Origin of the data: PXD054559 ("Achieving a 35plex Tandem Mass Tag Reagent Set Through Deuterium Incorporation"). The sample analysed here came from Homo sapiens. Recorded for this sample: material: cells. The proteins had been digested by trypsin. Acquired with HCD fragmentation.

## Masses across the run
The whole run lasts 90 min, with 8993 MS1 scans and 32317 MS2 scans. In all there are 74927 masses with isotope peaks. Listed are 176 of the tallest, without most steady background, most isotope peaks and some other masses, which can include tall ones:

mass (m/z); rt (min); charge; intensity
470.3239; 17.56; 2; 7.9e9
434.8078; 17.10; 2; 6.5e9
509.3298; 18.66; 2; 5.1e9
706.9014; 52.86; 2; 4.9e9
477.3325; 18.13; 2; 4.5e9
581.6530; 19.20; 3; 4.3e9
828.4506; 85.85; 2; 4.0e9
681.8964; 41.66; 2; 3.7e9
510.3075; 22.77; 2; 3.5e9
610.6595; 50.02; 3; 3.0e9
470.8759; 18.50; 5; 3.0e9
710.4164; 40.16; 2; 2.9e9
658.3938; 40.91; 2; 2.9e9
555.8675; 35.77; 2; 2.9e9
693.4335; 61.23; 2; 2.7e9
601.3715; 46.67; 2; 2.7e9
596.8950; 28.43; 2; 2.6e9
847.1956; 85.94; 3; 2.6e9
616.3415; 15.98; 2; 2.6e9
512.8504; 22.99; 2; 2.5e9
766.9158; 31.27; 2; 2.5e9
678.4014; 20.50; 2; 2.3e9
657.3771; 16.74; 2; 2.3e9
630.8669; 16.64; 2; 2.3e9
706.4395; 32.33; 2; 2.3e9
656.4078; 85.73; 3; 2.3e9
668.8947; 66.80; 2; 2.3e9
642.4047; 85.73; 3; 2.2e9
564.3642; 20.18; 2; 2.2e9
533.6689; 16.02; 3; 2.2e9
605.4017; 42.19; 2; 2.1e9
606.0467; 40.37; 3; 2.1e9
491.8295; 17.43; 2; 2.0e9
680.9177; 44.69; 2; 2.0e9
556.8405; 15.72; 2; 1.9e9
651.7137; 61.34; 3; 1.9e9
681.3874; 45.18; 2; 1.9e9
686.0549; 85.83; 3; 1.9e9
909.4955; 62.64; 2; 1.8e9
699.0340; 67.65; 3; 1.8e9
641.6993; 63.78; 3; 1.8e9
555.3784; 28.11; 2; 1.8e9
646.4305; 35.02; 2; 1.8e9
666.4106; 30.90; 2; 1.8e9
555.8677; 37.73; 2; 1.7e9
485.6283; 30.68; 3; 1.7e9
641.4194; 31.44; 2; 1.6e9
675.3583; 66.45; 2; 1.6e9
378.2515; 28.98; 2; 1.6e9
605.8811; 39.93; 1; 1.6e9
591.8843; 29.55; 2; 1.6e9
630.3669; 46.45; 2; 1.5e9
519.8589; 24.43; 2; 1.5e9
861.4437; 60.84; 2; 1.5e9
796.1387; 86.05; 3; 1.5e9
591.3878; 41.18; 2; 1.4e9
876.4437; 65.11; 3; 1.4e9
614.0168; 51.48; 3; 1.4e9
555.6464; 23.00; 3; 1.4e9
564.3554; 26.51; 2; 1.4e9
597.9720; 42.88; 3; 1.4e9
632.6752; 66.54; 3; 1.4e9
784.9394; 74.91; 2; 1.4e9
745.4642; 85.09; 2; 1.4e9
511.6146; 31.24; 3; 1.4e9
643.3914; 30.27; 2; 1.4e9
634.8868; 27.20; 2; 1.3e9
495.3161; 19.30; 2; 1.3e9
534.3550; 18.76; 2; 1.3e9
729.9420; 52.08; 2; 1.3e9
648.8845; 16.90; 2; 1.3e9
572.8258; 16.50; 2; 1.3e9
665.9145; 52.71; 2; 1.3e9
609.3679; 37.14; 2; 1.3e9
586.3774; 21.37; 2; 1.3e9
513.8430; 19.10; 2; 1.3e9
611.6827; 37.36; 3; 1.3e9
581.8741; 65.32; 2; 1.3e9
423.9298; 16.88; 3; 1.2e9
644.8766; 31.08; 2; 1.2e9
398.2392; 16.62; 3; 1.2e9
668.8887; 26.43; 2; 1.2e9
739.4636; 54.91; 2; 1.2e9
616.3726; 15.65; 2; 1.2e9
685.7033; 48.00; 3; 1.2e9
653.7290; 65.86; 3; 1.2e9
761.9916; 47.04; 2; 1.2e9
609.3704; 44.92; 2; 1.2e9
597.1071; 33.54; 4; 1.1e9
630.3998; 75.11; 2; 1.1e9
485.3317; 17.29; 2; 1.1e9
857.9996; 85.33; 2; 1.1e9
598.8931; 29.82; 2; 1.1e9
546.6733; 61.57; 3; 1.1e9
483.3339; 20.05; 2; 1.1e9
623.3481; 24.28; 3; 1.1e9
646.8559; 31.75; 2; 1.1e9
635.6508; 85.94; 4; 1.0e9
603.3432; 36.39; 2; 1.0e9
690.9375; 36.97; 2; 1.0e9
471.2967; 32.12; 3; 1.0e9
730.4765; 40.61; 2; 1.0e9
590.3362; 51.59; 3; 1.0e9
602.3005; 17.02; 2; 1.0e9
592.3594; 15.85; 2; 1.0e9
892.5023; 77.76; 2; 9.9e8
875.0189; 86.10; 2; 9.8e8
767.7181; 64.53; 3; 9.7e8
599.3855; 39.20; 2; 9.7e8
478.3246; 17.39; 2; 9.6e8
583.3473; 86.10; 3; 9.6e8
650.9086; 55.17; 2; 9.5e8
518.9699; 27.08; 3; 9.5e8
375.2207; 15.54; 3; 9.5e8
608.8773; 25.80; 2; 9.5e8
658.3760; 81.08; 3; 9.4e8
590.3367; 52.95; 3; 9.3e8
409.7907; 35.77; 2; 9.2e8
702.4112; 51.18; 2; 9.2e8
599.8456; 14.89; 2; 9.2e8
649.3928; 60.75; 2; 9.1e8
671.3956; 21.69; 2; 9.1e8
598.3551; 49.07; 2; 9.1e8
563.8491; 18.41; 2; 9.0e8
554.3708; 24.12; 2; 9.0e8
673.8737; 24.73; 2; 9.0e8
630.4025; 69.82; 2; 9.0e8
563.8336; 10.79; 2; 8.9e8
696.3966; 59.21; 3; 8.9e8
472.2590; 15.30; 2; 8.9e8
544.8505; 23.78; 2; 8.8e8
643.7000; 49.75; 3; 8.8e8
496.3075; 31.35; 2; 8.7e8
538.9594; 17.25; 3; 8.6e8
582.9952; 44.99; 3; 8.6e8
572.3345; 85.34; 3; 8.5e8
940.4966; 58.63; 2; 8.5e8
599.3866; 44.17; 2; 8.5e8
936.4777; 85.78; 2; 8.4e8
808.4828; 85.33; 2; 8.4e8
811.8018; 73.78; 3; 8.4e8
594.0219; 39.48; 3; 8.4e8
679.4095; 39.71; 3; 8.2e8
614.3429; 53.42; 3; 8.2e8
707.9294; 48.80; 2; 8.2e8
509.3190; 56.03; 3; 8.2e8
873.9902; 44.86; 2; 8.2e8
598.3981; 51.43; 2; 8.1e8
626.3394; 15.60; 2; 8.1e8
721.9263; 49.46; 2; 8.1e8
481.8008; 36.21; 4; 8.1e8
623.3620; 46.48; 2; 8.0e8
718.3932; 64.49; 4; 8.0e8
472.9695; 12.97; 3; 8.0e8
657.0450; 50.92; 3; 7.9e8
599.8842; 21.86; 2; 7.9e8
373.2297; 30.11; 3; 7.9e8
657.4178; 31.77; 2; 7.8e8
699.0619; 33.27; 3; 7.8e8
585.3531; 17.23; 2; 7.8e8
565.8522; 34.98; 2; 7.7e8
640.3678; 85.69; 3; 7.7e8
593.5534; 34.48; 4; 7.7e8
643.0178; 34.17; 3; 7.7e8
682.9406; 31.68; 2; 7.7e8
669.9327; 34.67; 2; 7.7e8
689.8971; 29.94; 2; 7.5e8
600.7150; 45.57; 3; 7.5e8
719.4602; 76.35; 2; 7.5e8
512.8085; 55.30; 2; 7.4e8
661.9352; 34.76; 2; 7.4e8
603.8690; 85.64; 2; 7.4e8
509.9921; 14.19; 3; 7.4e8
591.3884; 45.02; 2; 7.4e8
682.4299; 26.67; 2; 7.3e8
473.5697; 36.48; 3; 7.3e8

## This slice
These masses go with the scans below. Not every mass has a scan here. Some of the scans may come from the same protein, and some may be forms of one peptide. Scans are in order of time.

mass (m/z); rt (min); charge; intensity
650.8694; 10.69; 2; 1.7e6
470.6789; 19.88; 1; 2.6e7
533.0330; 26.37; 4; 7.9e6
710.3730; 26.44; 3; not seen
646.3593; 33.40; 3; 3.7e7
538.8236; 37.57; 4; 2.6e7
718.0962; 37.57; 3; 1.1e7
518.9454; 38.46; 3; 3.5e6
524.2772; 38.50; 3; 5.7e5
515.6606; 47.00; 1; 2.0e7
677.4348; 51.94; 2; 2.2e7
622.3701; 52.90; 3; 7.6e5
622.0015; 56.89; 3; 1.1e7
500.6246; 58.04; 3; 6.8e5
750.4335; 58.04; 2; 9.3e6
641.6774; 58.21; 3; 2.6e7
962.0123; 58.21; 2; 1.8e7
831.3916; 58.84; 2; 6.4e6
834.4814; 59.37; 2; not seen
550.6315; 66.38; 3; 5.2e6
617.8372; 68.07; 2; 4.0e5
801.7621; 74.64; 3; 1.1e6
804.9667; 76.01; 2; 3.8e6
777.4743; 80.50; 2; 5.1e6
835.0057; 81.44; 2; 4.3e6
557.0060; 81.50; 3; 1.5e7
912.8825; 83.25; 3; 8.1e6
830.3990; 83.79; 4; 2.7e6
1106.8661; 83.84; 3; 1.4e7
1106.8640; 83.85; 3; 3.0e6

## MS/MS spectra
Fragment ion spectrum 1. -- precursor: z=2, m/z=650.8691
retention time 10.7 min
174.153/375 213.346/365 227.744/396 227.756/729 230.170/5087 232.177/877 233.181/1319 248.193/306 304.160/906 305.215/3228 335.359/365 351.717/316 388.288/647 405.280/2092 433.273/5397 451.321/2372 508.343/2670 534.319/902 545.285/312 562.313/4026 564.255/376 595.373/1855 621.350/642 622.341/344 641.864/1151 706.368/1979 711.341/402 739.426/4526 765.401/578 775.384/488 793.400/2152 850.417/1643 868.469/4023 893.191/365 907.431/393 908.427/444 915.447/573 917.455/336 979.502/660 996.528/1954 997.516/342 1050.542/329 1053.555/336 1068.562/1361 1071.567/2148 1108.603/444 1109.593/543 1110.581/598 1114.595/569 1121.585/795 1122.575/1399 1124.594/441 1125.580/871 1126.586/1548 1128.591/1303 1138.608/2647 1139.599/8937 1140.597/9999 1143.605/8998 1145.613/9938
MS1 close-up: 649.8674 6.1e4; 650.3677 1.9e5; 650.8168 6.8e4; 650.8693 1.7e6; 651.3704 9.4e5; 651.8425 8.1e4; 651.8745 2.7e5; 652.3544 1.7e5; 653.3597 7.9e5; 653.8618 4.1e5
Leading candidate: [TMTpro]-QESGSGK[TMTpro]
Probability correct: 0.98
Competing matches: -
Labelled peaks: 305.22 intact tag, 405.28 a1, 433.27 b1, 451.32 y1, 508.34 y2, 534.32 a2, 545.29 b2-17, 562.31 b2, 595.37 y3, 621.35 a3, 641.86 precursor-18(2+), 706.37 b4, 739.43 y5, 765.40 a5, 775.38 b5-18, 793.40 b5, 850.42 b6, 868.47 y6

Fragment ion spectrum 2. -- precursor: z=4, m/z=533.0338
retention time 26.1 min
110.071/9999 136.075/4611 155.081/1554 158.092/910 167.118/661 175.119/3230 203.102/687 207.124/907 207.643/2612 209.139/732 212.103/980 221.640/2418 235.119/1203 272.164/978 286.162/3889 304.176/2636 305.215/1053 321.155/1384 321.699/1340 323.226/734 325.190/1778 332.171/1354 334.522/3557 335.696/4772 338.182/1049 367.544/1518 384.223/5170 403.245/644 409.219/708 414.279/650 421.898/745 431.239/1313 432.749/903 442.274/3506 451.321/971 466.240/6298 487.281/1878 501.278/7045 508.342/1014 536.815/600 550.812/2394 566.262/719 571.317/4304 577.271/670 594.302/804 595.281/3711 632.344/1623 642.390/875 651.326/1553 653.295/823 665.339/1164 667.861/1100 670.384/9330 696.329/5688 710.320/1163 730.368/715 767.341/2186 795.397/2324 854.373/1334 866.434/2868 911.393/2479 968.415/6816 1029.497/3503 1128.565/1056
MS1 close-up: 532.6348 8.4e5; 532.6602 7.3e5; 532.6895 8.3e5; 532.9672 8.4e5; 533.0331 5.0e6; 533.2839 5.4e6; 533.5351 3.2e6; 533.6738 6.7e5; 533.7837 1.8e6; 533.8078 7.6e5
Leading candidate: [TMTpro]-HEVPPHVYAVTEGAYR
Probability correct: 0.99
Competing matches: -
Labelled peaks: 110.07 imm. H, 136.08 imm. Y, 158.09 y1-17, 175.12 y1, 207.12 int(PH-28), 221.64 b1(2+), 235.12 int(PH), 286.16 b2(2+), 305.22 intact tag, 321.16 y2-17, 332.17 int(PPH), 334.52 b6(3+), 335.70 b3(2+), 338.18 y2, 367.54 b7(3+), 384.22 b4(2+), 409.22 y3, 414.28 a1, 421.90 b8(3+), 431.24 int(VPPH), 432.75 b5(2+), 442.27 b1, 466.24 y4, 501.28 b6(2+), 550.81 b7(2+), 571.32 b2, 577.27 y5-18, 594.30 int(PPHVY), 595.28 y5, 632.34 b8(2+), 642.39 a3, 665.34 int(PPHVYA), 667.86 b9(2+), 670.38 b3, 696.33 y6, 730.37 y13(2+), 795.40 y7, 866.43 y8, 1029.50 y9, 1128.57 y10

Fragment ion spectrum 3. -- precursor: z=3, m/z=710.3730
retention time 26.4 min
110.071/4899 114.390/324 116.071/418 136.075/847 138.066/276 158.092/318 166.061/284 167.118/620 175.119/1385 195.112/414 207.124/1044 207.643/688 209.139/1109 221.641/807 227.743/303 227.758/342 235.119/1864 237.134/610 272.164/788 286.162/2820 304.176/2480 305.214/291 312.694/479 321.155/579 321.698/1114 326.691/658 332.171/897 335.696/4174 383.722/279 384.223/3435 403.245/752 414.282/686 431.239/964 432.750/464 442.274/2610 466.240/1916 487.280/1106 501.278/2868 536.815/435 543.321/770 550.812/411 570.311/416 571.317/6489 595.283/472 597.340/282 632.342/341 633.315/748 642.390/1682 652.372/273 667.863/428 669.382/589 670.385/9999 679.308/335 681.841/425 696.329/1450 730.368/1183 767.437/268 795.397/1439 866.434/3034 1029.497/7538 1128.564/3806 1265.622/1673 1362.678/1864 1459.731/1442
The same neutral mass as scan 2, in a different charge state and at about the same time. Shared peaks include scan 2's y4, y5, y6, y7, y8, y9, y10 and y13(2+).
Leading candidate: [TMTpro]-HEVPPHVYAVTEGAYR
Probability correct: 0.99
Competing matches: -
Labelled peaks: 110.07 imm. H, 136.08 imm. Y, 158.09 y1-17, 167.12 int(PP-28), 175.12 y1, 195.11 int(PP), 207.12 int(PH-28), 209.14 int(HV-28), 221.64 b1(2+), 235.12 int(PH), 237.13 int(HV), 286.16 b2(2+), 305.21 intact tag, 321.16 y2-17, 326.69 b3-18(2+), 332.17 int(PPH), 335.70 b3(2+), 384.22 b4(2+), 414.28 a1, 431.24 int(VPPH), 432.75 b5(2+), 442.27 b1, 466.24 y4, 501.28 b6(2+), 543.32 a2, 550.81 b7(2+), 571.32 b2, 595.28 y5, 632.34 b8(2+), 633.32 y11(2+), 642.39 a3, 652.37 b3-18, 667.86 b9(2+), 670.39 b3, 679.31 y6-17, 681.84 y12(2+), 696.33 y6, 730.37 y13(2+), 767.44 b4, 795.40 y7, 866.43 y8, 1029.50 y9, 1128.56 y10, 1265.62 y11, 1362.68 y12, 1459.73 y13

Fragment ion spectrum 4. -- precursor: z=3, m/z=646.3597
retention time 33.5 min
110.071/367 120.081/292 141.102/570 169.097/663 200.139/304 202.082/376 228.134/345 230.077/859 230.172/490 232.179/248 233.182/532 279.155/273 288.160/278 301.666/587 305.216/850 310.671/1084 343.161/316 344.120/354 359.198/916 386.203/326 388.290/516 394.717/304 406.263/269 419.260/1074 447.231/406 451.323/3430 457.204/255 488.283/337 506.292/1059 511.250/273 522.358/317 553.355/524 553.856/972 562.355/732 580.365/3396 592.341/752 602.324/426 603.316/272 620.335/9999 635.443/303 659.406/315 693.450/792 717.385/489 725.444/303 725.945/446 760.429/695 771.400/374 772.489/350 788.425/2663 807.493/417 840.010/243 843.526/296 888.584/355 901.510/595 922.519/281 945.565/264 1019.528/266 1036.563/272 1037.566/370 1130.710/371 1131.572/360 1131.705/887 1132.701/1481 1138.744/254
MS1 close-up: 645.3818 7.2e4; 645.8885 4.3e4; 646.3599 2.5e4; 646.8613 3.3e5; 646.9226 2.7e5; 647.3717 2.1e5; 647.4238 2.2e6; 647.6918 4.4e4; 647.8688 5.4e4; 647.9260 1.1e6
Leading candidate: [TMTpro]-NSNPALNDNLEK[TMTpro]
Probability correct: 0.99
Competing matches: -
Labelled peaks: 141.10 int(PA-28), 169.10 int(PA), 200.14 int(LN-28), 202.08 int(SN), 228.13 int(LN), 230.08 int(ND), 305.22 intact tag, 343.16 int(LND), 344.12 int(NDN), 419.26 b1, 451.32 y1, 457.20 int(LNDN), 488.28 b2-18, 506.29 b2, 511.25 int(PALND), 562.36 y2-18, 580.37 y2, 592.34 a3, 602.32 b3-18, 620.34 b3, 693.45 y3, 717.39 b4, 760.43 a5, 771.40 b5-17, 788.43 b5, 807.49 y4, 901.51 b6, 922.52 y5, 1019.53 y6-17, 1036.56 y6

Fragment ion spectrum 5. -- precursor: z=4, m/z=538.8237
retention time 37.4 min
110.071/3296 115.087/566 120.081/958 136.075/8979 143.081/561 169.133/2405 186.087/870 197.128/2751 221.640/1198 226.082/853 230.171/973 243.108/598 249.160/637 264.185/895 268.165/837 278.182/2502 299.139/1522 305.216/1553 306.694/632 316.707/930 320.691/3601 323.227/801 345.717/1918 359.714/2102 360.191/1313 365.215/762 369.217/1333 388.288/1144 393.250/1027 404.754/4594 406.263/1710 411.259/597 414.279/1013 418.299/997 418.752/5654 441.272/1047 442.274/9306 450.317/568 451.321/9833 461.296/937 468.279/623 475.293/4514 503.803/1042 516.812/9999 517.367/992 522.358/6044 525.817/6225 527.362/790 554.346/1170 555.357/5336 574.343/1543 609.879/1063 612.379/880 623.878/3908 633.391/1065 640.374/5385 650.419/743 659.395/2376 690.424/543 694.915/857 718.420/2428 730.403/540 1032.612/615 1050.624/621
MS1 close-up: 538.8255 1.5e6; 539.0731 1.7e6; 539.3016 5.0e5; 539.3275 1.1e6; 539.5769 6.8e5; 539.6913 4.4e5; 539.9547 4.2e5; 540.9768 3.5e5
Leading candidate: [TMTpro]-TPHPVLTPVAANQAK[TMTpro]
Probability correct: 0.99
Competing matches: -
Labelled peaks: 110.07 imm. H, 115.09 int(AA-28), 143.08 int(AA), 169.13 int(PV-28), 186.09 int(AN), 197.13 int(PV), 243.11 int(NQ), 268.17 int(PVA), 305.22 intact tag, 320.69 b3(2+), 369.22 b4(2+), 406.26 b1, 411.26 int(PVLT), 418.75 b5(2+), 451.32 y1, 475.29 b6(2+), 516.81 b7-18(2+), 522.36 y2, 525.82 b7(2+), 574.34 b8(2+), 612.38 a3, 623.88 b9(2+), 633.39 y3-17, 640.37 b3, 650.42 y3, 659.40 b10(2+), 694.92 b11(2+), 1032.61 b7-18, 1050.62 b7

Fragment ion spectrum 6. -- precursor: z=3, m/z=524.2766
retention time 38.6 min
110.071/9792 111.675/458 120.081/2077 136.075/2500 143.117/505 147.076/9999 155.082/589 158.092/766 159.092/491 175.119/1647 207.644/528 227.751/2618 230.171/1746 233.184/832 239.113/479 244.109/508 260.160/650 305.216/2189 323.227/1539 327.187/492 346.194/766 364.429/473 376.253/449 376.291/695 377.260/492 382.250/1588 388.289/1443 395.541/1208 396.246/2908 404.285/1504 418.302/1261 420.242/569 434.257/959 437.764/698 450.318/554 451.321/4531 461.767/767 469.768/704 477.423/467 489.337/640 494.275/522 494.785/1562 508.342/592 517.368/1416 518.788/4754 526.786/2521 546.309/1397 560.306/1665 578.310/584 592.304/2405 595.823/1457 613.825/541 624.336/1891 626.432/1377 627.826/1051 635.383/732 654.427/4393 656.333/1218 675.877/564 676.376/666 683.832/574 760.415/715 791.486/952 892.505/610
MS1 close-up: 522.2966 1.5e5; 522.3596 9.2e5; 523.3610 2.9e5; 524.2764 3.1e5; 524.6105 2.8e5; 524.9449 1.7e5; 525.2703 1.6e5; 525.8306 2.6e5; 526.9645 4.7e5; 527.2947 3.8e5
Leading candidate: [TMTpro]-VLHHMGGM[Oxidation]AGLQ
Probability correct: 0.70
Competing matches: [TMTpro]-VLHHM[Oxidation]GGMAGLQ (prob. 0.30)
Labelled peaks, assuming the first: 110.07 imm. H, 147.08 y1, 260.16 y2, 305.22 intact tag, 376.29 a1, 396.25 b4(2+), 404.29 b1, 461.77 b5(2+), 517.37 b2, 518.79 b7(2+), 592.30 b8(2+), 626.43 a3, 627.83 b9(2+), 654.43 b3, 656.33 b10(2+), 791.49 b4

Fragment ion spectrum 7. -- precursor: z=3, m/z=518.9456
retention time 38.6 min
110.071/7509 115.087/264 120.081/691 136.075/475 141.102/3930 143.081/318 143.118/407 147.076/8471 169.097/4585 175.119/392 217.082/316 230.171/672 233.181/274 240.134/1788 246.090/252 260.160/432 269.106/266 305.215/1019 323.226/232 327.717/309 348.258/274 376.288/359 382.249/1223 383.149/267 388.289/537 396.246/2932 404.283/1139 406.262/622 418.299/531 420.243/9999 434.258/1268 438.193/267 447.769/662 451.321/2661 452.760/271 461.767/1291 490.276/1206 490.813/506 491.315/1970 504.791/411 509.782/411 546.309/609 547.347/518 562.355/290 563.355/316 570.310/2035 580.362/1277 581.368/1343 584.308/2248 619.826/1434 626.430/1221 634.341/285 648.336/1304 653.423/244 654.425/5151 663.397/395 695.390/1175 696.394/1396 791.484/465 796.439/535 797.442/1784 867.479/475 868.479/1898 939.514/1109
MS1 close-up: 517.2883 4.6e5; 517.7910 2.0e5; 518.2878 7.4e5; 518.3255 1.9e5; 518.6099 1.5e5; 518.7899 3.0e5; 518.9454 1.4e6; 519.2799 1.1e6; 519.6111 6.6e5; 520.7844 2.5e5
Leading candidate: [TMTpro]-VLHHMGGMAGLQ
Probability correct: 0.99
Competing matches: -
Labelled peaks: 110.07 imm. H, 147.08 y1, 246.09 int(MGG), 260.16 y2, 269.11 int(HM), 305.22 intact tag, 327.72 b3(2+), 376.29 a1, 383.15 int(HMGG), 396.25 b4(2+), 404.28 b1, 452.76 b5-18(2+), 461.77 b5(2+), 490.28 b6(2+), 509.78 b7-18(2+), 584.31 b8(2+), 619.83 b9(2+), 626.43 a3, 648.34 b10(2+), 654.43 b3, 791.48 b4

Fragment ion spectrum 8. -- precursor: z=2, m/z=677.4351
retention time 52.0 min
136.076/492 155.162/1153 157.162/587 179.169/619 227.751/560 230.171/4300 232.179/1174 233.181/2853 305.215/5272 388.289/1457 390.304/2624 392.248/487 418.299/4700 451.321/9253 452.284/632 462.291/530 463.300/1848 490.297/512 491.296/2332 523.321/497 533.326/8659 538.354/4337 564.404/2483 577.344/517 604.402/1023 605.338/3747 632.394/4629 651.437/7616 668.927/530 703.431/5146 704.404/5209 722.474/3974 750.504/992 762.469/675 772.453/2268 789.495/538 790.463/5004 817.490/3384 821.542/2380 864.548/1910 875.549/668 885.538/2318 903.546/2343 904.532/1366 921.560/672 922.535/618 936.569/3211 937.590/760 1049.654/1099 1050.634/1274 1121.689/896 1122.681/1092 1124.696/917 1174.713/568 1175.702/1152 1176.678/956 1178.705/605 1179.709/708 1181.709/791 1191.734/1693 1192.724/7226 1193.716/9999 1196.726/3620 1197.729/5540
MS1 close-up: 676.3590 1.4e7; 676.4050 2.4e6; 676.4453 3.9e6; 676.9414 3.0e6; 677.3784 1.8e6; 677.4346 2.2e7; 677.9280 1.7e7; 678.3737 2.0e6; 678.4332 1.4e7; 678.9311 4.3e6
Leading candidate: [TMTpro]-IDVASIK[TMTpro]
Probability correct: 0.99
Competing matches: -
Labelled peaks: 305.22 intact tag, 390.30 a1, 418.30 b1, 451.32 y1, 533.33 b2, 564.40 y2, 604.40 a3, 632.39 b3, 651.44 y3, 668.93 precursor-17(2+), 703.43 b4, 722.47 y4, 762.47 a5, 772.45 b5-18, 790.46 b5, 821.54 y5, 875.55 a6, 885.54 b6-18, 903.55 b6, 936.57 y6

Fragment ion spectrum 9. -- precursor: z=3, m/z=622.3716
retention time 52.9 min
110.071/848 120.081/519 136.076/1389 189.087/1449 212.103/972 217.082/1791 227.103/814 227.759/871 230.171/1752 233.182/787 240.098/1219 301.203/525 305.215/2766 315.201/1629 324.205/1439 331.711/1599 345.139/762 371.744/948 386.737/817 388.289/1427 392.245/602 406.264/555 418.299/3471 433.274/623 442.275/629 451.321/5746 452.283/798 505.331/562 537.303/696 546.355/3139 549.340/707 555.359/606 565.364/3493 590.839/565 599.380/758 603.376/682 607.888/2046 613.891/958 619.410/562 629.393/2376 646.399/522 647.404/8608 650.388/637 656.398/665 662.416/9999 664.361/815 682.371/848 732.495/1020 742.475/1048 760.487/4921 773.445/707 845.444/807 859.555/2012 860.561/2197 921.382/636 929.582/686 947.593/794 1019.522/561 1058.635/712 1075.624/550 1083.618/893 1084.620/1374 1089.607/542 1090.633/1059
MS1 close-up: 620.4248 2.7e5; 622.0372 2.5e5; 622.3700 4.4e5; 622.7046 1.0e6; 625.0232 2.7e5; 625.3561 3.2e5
Leading candidate: [TMTpro]-LQTLVSEQPNK[TMTpro]
Probability correct: 0.99
Competing matches: -
Labelled peaks: 189.09 int(SE-28), 212.10 int(PN), 217.08 int(SE), 305.22 intact tag, 331.71 y3(2+), 345.14 int(SEQ), 418.30 b1, 451.32 y1, 546.36 b2, 565.36 y2, 619.41 a3, 629.39 b3-18, 647.40 b3, 662.42 y3, 732.50 a4, 742.48 b4-18, 760.49 b4, 773.45 y4-17, 859.56 b5, 860.56 b5 M+1, 1075.62 b7

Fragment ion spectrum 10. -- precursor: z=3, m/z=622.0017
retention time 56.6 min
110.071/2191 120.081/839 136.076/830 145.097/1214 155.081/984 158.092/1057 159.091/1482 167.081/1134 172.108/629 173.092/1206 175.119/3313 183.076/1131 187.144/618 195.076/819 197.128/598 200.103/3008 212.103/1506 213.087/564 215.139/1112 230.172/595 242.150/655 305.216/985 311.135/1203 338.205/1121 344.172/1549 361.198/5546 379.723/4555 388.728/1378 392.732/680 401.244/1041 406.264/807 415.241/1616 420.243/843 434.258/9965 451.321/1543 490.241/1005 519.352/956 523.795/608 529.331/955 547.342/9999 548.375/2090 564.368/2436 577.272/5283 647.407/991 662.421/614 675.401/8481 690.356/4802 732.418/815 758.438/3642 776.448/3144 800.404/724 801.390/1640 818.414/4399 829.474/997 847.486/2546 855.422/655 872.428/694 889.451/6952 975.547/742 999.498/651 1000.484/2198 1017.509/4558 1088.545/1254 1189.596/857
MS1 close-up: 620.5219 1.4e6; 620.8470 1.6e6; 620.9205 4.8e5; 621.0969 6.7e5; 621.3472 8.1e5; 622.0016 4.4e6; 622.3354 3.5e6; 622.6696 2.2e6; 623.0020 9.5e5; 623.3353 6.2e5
Leading candidate: [TMTpro]-ELQTAQAQLSEWR
Probability correct: 0.99
Competing matches: -
Labelled peaks: 145.10 int(TA-28), 155.08 int(TA-18), 158.09 y1-17, 159.09 imm. W, 172.11 int(AQ-28), 173.09 int(TA), 175.12 y1, 200.10 int(AQ), 242.15 int(LQ), 305.22 intact tag, 344.17 y2-17, 361.20 y2, 406.26 a1, 434.26 b1, 490.24 y3, 519.35 a2, 529.33 b2-18, 547.34 b2, 577.27 y4, 647.41 a3, 675.40 b3, 690.36 y5, 758.44 b4-18, 776.45 b4, 800.40 y6-18, 801.39 y6-17, 818.41 y6, 829.47 b5-18, 847.49 b5, 872.43 y7-17, 889.45 y7, 975.55 b6, 999.50 y8-18, 1000.48 y8-17, 1017.51 y8, 1088.55 y9, 1189.60 y10

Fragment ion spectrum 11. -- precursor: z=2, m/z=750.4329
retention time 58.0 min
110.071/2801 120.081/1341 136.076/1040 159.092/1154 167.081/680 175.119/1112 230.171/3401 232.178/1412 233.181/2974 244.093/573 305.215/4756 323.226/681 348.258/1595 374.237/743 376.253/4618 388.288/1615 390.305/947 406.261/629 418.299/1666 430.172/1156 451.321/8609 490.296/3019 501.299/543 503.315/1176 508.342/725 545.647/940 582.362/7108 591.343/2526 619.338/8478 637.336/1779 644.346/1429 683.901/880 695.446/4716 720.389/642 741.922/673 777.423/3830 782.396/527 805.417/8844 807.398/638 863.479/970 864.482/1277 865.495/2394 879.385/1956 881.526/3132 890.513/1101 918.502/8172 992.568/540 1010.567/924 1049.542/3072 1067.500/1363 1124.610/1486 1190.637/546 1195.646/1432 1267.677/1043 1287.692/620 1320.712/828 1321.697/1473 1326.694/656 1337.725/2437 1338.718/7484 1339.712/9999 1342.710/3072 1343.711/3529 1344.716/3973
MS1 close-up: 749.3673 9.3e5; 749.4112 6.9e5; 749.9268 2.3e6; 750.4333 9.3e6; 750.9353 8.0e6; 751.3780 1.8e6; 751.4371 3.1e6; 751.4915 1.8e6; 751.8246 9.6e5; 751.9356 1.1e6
Leading candidate: [TMTpro]-ANEWLMK[TMTpro]
Probability correct: 0.99
Competing matches: -
Labelled peaks: 159.09 imm. W, 244.09 int(NE), 305.22 intact tag, 348.26 a1, 376.25 b1, 430.17 int(NEW), 451.32 y1, 490.30 b2, 582.36 y2, 591.34 a3, 619.34 b3, 695.45 y3, 741.92 precursor-17(2+), 777.42 a4, 805.42 b4, 881.53 y4, 890.51 a5, 918.50 b5, 1010.57 y5, 1049.54 b6, 1124.61 y6

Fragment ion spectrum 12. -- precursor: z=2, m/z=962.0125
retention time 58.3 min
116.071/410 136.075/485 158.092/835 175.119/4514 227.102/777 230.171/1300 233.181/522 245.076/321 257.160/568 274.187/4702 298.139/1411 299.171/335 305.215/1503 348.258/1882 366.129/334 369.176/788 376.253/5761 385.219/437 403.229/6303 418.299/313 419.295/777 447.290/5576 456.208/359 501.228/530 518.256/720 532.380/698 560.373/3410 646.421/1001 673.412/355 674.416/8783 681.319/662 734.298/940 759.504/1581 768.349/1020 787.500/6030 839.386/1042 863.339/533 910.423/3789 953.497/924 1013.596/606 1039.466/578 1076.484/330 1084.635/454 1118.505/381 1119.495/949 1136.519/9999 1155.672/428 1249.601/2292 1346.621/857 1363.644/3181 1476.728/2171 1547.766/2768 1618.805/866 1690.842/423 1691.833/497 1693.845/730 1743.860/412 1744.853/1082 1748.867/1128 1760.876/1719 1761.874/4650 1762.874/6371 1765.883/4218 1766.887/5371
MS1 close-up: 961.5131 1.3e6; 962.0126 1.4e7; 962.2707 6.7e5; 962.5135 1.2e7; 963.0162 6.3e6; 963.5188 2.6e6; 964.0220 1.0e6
Leading candidate: [TMTpro]-AALNLPEAASYDEVR
Probability correct: 0.99
Competing matches: -
Labelled peaks: 136.08 imm. Y, 158.09 y1-17, 175.12 y1, 227.10 int(PE), 245.08 int(DE), 257.16 y2-17, 274.19 y2, 298.14 int(PEA), 299.17 int(ALN), 305.22 intact tag, 348.26 a1, 366.13 int(SYD), 369.18 int(PEAA), 376.25 b1, 385.22 y3-18, 403.23 y3, 419.30 a2, 447.29 b2, 456.21 int(PEAAS), 501.23 y4-17, 518.26 y4, 532.38 a3, 560.37 b3, 646.42 a4, 674.42 b4, 681.32 y5, 759.50 a5, 768.35 y6, 787.50 b5, 839.39 y7, 910.42 y8, 953.50 precursor-17(2+), 1013.60 b7, 1039.47 y9, 1084.64 b8, 1118.51 y10-18, 1119.50 y10-17, 1136.52 y10, 1155.67 b9, 1249.60 y11, 1346.62 y12-17, 1363.64 y12, 1476.73 y13, 1547.77 y14

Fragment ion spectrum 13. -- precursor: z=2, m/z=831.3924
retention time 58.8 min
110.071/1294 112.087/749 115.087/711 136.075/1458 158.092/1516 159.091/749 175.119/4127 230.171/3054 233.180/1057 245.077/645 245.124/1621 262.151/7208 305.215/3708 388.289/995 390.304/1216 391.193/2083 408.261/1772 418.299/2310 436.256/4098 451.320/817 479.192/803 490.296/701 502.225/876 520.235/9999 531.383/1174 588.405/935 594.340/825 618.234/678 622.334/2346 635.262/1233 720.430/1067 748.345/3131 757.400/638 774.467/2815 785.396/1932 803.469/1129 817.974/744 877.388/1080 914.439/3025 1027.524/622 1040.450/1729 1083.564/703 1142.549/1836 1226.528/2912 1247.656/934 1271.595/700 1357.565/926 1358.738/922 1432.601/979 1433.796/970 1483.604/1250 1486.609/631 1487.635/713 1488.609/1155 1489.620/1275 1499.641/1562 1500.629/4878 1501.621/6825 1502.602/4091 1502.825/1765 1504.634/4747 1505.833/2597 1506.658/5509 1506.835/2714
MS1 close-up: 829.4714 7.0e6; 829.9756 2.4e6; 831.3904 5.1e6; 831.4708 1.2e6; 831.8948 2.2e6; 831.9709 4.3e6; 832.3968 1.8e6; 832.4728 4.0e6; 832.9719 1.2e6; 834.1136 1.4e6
Leading candidate: [TMTpro]-MWYELDEESR
Probability correct: 0.99
Competing matches: -
Labelled peaks: 112.09 imm. R-17, 136.08 imm. Y, 158.09 y1-17, 159.09 imm. W, 175.12 y1, 245.08 int(DE), 245.12 y2-17, 262.15 y2, 305.22 intact tag, 391.19 y3, 408.26 a1, 436.26 b1, 479.19 int(WYE), 502.23 y4-18, 520.24 y4, 594.34 a2, 618.23 y5-17, 622.33 b2, 635.26 y5, 748.35 y6, 757.40 a3, 785.40 b3, 877.39 y7, 914.44 b4, 1027.52 b5, 1040.45 y8, 1142.55 b6, 1226.53 y9, 1271.60 b7

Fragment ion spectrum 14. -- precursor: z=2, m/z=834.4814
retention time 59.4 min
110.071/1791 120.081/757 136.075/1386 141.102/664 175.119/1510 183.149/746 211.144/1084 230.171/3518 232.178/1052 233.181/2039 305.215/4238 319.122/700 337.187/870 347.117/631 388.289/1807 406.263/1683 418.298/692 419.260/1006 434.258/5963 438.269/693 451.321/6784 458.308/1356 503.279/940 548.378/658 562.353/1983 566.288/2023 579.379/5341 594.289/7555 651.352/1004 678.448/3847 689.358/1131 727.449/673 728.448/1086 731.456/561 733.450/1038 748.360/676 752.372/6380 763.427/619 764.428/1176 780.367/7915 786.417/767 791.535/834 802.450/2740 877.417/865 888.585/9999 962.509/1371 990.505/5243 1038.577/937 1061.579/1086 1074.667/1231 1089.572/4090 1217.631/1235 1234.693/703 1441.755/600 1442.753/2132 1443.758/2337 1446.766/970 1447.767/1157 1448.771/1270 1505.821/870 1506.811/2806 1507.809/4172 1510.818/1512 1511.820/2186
Leading candidate: [TMTpro]-EC[Carbamidomethyl]WPLVQK[TMTpro]
Probability correct: 0.90
Competing matches: -
Labelled peaks: 183.15 int(PL-28), 211.14 int(PL), 305.22 intact tag, 319.12 int(C[Carbamidomethyl]W-28), 347.12 int(C[Carbamidomethyl]W), 406.26 a1, 434.26 b1, 438.27 int(PLVQ), 451.32 y1, 562.35 y2-17, 566.29 a2, 579.38 y2, 594.29 b2, 678.45 y3, 752.37 a3, 780.37 b3, 791.54 y4, 877.42 b4, 888.59 y5, 962.51 a5, 990.51 b5, 1061.58 a6, 1074.67 y6, 1089.57 b6, 1217.63 b7, 1234.69 y7

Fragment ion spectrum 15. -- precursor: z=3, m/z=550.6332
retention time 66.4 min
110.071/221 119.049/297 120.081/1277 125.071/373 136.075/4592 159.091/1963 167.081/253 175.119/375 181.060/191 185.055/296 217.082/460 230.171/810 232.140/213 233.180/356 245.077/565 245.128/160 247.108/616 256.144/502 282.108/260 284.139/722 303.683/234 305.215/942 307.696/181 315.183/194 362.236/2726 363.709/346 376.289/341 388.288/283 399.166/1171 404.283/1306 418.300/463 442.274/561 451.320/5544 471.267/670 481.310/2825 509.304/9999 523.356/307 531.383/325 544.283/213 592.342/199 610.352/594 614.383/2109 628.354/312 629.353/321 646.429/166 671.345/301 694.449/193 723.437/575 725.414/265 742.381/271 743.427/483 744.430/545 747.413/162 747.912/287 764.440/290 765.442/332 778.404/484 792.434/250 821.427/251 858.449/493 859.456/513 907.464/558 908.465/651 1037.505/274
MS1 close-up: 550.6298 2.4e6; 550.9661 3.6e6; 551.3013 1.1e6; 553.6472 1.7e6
Leading candidate: [TMTpro]-GFPWDEYK[TMTpro]
Probability correct: 0.99
Competing matches: -
Labelled peaks: 120.08 imm. F, 136.08 imm. Y, 159.09 imm. W, 217.08 int(DE-28), 245.08 int(DE), 245.13 int(FP), 256.14 int(PW-28), 284.14 int(PW), 305.22 intact tag, 307.70 y2(2+), 362.24 b1, 399.17 int(PWD), 451.32 y1, 481.31 a2, 509.30 b2, 614.38 y2, 725.41 y3-18, 743.43 y3, 764.44 a4, 792.43 b4, 858.45 y4, 859.46 y4 M+1, 907.46 b5

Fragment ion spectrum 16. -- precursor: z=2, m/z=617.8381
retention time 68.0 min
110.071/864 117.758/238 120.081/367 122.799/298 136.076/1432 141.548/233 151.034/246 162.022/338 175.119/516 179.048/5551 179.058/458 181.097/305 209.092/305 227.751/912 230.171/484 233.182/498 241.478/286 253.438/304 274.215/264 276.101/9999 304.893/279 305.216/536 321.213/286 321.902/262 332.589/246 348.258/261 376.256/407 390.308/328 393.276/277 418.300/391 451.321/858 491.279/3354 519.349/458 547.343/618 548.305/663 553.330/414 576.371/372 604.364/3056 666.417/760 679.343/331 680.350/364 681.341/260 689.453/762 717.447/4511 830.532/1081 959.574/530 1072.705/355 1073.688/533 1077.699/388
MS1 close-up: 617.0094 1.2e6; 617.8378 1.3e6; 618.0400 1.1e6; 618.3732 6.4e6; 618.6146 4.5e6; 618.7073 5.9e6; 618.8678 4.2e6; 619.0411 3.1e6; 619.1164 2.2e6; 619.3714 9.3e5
Leading candidate: [TMTpro]-ADLLLEPC[Carbamidomethyl]
Probability correct: 0.99
Competing matches: -
Labelled peaks: 179.05 y1, 276.10 y2, 305.22 intact tag, 348.26 a1, 376.26 b1, 491.28 b2, 576.37 a3, 604.36 b3, 689.45 a4, 717.45 b4, 830.53 b5, 959.57 b6

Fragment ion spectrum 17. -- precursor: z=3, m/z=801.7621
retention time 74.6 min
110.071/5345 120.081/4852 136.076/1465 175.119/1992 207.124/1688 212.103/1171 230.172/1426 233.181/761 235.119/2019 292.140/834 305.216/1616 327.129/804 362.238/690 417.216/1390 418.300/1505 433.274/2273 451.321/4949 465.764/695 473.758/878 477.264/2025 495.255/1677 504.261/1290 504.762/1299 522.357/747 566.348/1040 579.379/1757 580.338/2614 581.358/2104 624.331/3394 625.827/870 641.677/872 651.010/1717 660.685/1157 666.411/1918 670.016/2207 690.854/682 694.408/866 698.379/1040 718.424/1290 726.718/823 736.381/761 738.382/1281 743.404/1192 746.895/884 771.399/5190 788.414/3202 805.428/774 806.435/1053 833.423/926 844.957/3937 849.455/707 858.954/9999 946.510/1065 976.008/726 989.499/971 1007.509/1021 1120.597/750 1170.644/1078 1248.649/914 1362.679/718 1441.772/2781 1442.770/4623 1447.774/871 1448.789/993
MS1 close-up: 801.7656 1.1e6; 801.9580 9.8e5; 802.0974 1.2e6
Leading candidate: [TMTpro]-QFPENSLQMMVQSGAK[TMTpro]
Probability correct: 0.99
Competing matches: -
Labelled peaks: 120.08 imm. F, 305.22 intact tag, 433.27 b1, 451.32 y1, 522.36 y2, 579.38 y3, 580.34 b2, 666.41 y4, 806.44 b4, 989.50 b6-18, 1007.51 b6, 1120.60 b7, 1248.65 b8, 1362.68 b9-17

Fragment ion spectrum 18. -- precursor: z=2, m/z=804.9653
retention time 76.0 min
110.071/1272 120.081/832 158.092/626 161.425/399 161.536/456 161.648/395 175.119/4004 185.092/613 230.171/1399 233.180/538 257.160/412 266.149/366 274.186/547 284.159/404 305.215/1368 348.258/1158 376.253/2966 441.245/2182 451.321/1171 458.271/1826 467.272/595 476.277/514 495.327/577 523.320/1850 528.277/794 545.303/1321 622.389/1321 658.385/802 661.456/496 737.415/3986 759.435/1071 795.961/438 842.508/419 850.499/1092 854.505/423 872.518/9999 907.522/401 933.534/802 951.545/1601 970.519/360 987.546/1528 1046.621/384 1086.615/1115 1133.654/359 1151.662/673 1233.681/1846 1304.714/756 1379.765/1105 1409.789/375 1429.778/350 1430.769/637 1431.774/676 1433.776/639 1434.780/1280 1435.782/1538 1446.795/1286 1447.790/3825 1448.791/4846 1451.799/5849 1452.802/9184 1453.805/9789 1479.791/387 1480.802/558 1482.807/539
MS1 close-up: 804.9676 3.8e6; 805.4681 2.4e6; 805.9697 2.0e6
Leading candidate: [TMTpro]-AFVDLTLSPSVR
Probability correct: 0.99
Competing matches: -
Labelled peaks: 120.08 imm. F, 158.09 y1-17, 175.12 y1, 185.09 int(SP), 257.16 y2-17, 266.15 int(PSV-18), 274.19 y2, 284.16 int(PSV), 305.22 intact tag, 348.26 a1, 376.25 b1, 441.25 y4-17, 458.27 y4, 495.33 a2, 523.32 b2, 528.28 y5-17, 545.30 y5, 622.39 b3, 658.39 y6, 737.42 b4, 759.44 y7, 795.96 precursor-18(2+), 850.50 b5, 854.51 y8-18, 872.52 y8, 933.53 b6-18, 951.55 b6, 970.52 y9-17, 987.55 y9, 1046.62 b7-18, 1086.62 y10, 1133.65 b8-18, 1151.66 b8, 1233.68 y11

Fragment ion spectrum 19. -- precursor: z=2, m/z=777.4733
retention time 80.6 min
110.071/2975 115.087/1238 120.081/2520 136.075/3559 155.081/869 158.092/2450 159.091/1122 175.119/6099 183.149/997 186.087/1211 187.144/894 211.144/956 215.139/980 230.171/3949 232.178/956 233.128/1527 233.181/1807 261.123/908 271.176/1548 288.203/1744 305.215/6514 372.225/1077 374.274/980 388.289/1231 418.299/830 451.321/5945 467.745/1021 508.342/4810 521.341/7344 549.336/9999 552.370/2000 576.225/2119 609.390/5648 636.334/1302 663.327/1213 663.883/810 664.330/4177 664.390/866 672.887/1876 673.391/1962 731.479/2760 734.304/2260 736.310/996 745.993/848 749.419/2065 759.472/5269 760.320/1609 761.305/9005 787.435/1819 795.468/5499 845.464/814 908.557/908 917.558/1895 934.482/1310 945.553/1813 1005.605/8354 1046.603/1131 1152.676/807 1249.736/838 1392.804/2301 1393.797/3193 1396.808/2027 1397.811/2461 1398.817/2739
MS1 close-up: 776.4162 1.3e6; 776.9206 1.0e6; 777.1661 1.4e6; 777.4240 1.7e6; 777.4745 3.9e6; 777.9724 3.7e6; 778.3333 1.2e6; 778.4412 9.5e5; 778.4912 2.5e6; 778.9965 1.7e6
Leading candidate: [TMTpro]-PFPLWTGK[TMTpro]
Probability correct: 0.99
Competing matches: -
Labelled peaks: 120.08 imm. F, 159.09 imm. W, 305.22 intact tag, 374.27 a1, 451.32 y1, 508.34 y2, 521.34 a2, 549.34 b2, 609.39 y3, 731.48 a4, 759.47 b4, 795.47 y4, 908.56 y5, 917.56 a5, 945.55 b5, 1005.61 y6, 1046.60 b6, 1152.68 y7

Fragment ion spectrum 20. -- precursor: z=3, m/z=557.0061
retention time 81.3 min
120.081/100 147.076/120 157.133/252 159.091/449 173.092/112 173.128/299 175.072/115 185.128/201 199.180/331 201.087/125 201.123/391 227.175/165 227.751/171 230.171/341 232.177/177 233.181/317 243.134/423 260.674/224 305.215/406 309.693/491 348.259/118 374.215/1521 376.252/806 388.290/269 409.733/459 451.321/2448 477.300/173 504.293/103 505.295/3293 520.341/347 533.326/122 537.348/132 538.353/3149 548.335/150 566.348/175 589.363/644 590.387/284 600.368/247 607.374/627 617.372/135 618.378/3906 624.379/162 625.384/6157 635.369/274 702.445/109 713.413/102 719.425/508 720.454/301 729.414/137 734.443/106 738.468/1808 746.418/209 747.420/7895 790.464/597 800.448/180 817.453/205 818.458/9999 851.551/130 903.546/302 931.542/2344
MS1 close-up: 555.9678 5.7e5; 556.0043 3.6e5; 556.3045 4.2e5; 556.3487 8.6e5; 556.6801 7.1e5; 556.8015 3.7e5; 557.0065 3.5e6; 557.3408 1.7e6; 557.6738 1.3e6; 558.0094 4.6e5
Leading candidate: [TMTpro]-AELEALLSSK[TMTpro]
Probability correct: 0.99
Competing matches: -
Labelled peaks: 147.08 int(SS-28), 157.13 int(AL-28), 173.09 int(EA-28), 173.13 int(LS-28), 175.07 int(SS), 185.13 int(AL), 199.18 int(LL-28), 201.09 int(EA), 201.12 int(LS), 227.18 int(LL), 243.13 int(EL), 260.67 y2-18(2+), 305.22 intact tag, 348.26 a1, 376.25 b1, 451.32 y1, 477.30 a2, 505.30 b2, 520.34 y2-18, 538.35 y2, 590.39 a3, 600.37 b3-18, 607.37 y3-18, 618.38 b3, 625.38 y3, 719.43 a4, 720.45 y4-18, 729.41 b4-18, 738.47 y4, 747.42 b4, 790.46 a5, 800.45 b5-18, 818.46 b5, 851.55 y5, 903.55 a6, 931.54 b6

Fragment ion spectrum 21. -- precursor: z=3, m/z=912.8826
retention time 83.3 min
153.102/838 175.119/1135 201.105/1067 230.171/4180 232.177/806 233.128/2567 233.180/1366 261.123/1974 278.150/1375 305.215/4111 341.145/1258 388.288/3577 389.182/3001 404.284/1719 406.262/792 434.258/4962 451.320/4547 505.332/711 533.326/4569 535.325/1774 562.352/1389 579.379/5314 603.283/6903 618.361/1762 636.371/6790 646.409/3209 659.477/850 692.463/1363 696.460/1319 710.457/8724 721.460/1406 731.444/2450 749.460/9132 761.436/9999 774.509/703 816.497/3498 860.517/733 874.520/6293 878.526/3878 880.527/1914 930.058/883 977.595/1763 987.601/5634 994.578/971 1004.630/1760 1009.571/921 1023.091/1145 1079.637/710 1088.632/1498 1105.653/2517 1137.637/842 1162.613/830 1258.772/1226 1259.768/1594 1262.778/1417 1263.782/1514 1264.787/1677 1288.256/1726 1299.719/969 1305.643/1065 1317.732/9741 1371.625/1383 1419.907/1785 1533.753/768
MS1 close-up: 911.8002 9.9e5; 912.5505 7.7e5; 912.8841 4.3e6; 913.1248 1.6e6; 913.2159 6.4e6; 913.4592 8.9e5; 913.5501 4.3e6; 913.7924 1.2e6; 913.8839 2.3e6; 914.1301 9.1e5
Leading candidate: [TMTpro]-EVIDLLK[TMTpro]PDQVEGIQK[TMTpro]
Probability correct: 0.99
Competing matches: -
Labelled peaks: 305.22 intact tag, 341.15 int(PDQ), 406.26 a1, 434.26 b1, 451.32 y1, 505.33 a2, 533.33 b2, 562.35 y2-17, 579.38 y2, 646.41 b3, 659.48 int(LLK[TMTpro]), 692.46 y3, 710.46 b7(2+), 761.44 b4, 774.51 int(DLLK[TMTpro]), 816.50 b9(2+), 860.52 y5-18, 874.52 b5, 878.53 y5, 880.53 b10(2+), 930.06 b11(2+), 977.60 y6, 987.60 b6, 994.58 b12(2+), 1023.09 b13(2+), 1079.64 b14(2+), 1088.63 y7-17, 1105.65 y7, 1299.72 y9-18, 1317.73 y9, 1419.91 b7

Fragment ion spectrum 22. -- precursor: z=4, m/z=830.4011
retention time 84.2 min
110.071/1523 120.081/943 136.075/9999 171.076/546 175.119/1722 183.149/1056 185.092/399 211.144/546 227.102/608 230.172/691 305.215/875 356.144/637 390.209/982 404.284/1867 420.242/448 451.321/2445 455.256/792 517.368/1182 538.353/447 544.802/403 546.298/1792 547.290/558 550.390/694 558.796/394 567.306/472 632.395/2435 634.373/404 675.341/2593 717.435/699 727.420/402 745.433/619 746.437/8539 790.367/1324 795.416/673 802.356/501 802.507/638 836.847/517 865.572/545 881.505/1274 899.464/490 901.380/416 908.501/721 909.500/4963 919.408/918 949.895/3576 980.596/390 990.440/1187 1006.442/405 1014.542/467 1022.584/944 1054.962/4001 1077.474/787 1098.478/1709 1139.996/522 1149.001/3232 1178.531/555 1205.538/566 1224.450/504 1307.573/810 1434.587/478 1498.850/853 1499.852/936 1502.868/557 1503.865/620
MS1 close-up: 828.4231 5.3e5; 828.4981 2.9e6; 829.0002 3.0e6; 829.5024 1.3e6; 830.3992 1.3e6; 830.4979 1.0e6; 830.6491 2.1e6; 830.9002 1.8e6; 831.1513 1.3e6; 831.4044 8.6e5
Leading candidate: [TMTpro]-VLDNYLTSPLPEEVDETSAEDEGVSQR + a sodium ion in place of a proton (+21.982 Da) (site open)
Probability correct: 0.90
Competing matches: -
Labelled peaks: 136.08 imm. Y, 175.12 y1, 183.15 int(PL-28), 185.09 int(SP), 211.14 int(PL), 227.10 int(PE), 305.22 intact tag, 356.14 int(PEE), 390.21 y3, 404.28 b1, 517.37 b2, 546.30 y5, 632.40 b3, 675.34 y6, 746.44 b4, 790.37 y7, 836.85 y15(2+), 881.51 a5, 901.38 y16(2+), 909.50 b5, 919.41 y8, 949.90 y17(2+), 990.44 y9, 1006.44 y18(2+), 1022.58 b6, 1054.96 y19(2+), 1077.47 y10, 1098.48 y20(2+), 1140.00 y21-18(2+), 1149.00 y21(2+), 1178.53 y11, 1205.54 y22(2+), 1307.57 y12, 1499.85 b11-18

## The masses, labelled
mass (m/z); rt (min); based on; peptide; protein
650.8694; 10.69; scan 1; [TMTpro]-QESGSGK[TMTpro]; KTN1
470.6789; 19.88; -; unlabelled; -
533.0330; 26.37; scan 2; [TMTpro]-HEVPPHVYAVTEGAYR; MYH14
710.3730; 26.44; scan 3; [TMTpro]-HEVPPHVYAVTEGAYR; MYH14
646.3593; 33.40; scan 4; [TMTpro]-NSNPALNDNLEK[TMTpro]; CLIC1
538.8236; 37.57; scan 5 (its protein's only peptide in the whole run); [TMTpro]-TPHPVLTPVAANQAK[TMTpro]; NUP214 (rests on one peptide)
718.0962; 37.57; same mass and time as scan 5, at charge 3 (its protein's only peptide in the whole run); [TMTpro]-TPHPVLTPVAANQAK[TMTpro]; NUP214 (rests on one peptide)
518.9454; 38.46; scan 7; [TMTpro]-VLHHMGGMAGLQ; SRP54
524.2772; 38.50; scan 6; [TMTpro]-VLHHMGGM[Oxidation]AGLQ (site uncertain); SRP54
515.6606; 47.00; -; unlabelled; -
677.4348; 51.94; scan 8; [TMTpro]-IDVASIK[TMTpro]; KRR1
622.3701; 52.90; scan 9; [TMTpro]-LQTLVSEQPNK[TMTpro]; KTN1
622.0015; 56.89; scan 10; [TMTpro]-ELQTAQAQLSEWR; MYH14
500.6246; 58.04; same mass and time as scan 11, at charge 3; [TMTpro]-ANEWLMK[TMTpro]; MYH14
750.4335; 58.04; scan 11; [TMTpro]-ANEWLMK[TMTpro]; MYH14
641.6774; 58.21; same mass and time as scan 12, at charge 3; [TMTpro]-AALNLPEAASYDEVR; POLR1A
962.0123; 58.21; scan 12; [TMTpro]-AALNLPEAASYDEVR; POLR1A
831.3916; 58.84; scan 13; [TMTpro]-MWYELDEESR; POLR1A
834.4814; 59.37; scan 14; [TMTpro]-EC[Carbamidomethyl]WPLVQK[TMTpro]; KRR1
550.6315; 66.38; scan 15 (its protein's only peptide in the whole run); [TMTpro]-GFPWDEYK[TMTpro]; FAF1 (rests on one peptide)
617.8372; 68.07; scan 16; [TMTpro]-ADLLLEPC[Carbamidomethyl]; MYH14
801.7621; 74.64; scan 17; [TMTpro]-QFPENSLQMMVQSGAK[TMTpro]; POLR1A
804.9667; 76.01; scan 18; [TMTpro]-AFVDLTLSPSVR; SLC12A9
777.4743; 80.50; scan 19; [TMTpro]-PFPLWTGK[TMTpro]; POLR1A
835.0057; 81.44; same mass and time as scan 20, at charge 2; [TMTpro]-AELEALLSSK[TMTpro]; MYH14
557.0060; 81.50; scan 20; [TMTpro]-AELEALLSSK[TMTpro]; MYH14
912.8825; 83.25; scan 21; [TMTpro]-EVIDLLK[TMTpro]PDQVEGIQK[TMTpro]; KTN1
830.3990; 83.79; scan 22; [TMTpro]-VLDNYLTSPLPEEVDETSAEDEGVSQR, carrying a sodium ion in place of a proton (+21.982 Da) at an undetermined site; CLIC1
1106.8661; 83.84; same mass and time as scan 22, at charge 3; [TMTpro]-VLDNYLTSPLPEEVDETSAEDEGVSQR and a sodium ion in place of a proton (+21.982 Da), position not fixed by the fragments; CLIC1
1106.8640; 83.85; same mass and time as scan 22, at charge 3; [TMTpro]-VLDNYLTSPLPEEVDETSAEDEGVSQR, carrying a sodium ion in place of a proton (+21.982 Da) at an undetermined site; CLIC1

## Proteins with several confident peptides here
- Scans 1, 9 and 21: 3 peptides of Kinectin (KTN1, Q86UP2). These scans cover residues 202-208, 250-265 and 717-727 of its 1357 residues.
- Scans 2, 3, 10, 11, 16 and 20: 5 peptides of Myosin-14 (MYH14, Q7Z406). These scans cover residues 168-183, 317-324, 607-613, 1382-1394 and 1528-1537 of its 1995 residues.
- Scans 4 and 22: 2 peptides of Chloride intracellular channel protein 1 (CLIC1, O00299). These scans cover residues 120-131 and 139-165 of its 241 residues.
- Scans 8 and 14: 2 peptides of KRR1 small subunit processome component homolog (KRR1, Q13601). These scans cover residues 74-81 and 341-347 of its 381 residues.
- Scans 12, 13, 17 and 19: 4 peptides of DNA-directed RNA polymerase I subunit RPA1 (POLR1A, O95602). These scans cover residues 678-685, 829-843, 888-903 and 1123-1132 of its 1720 residues.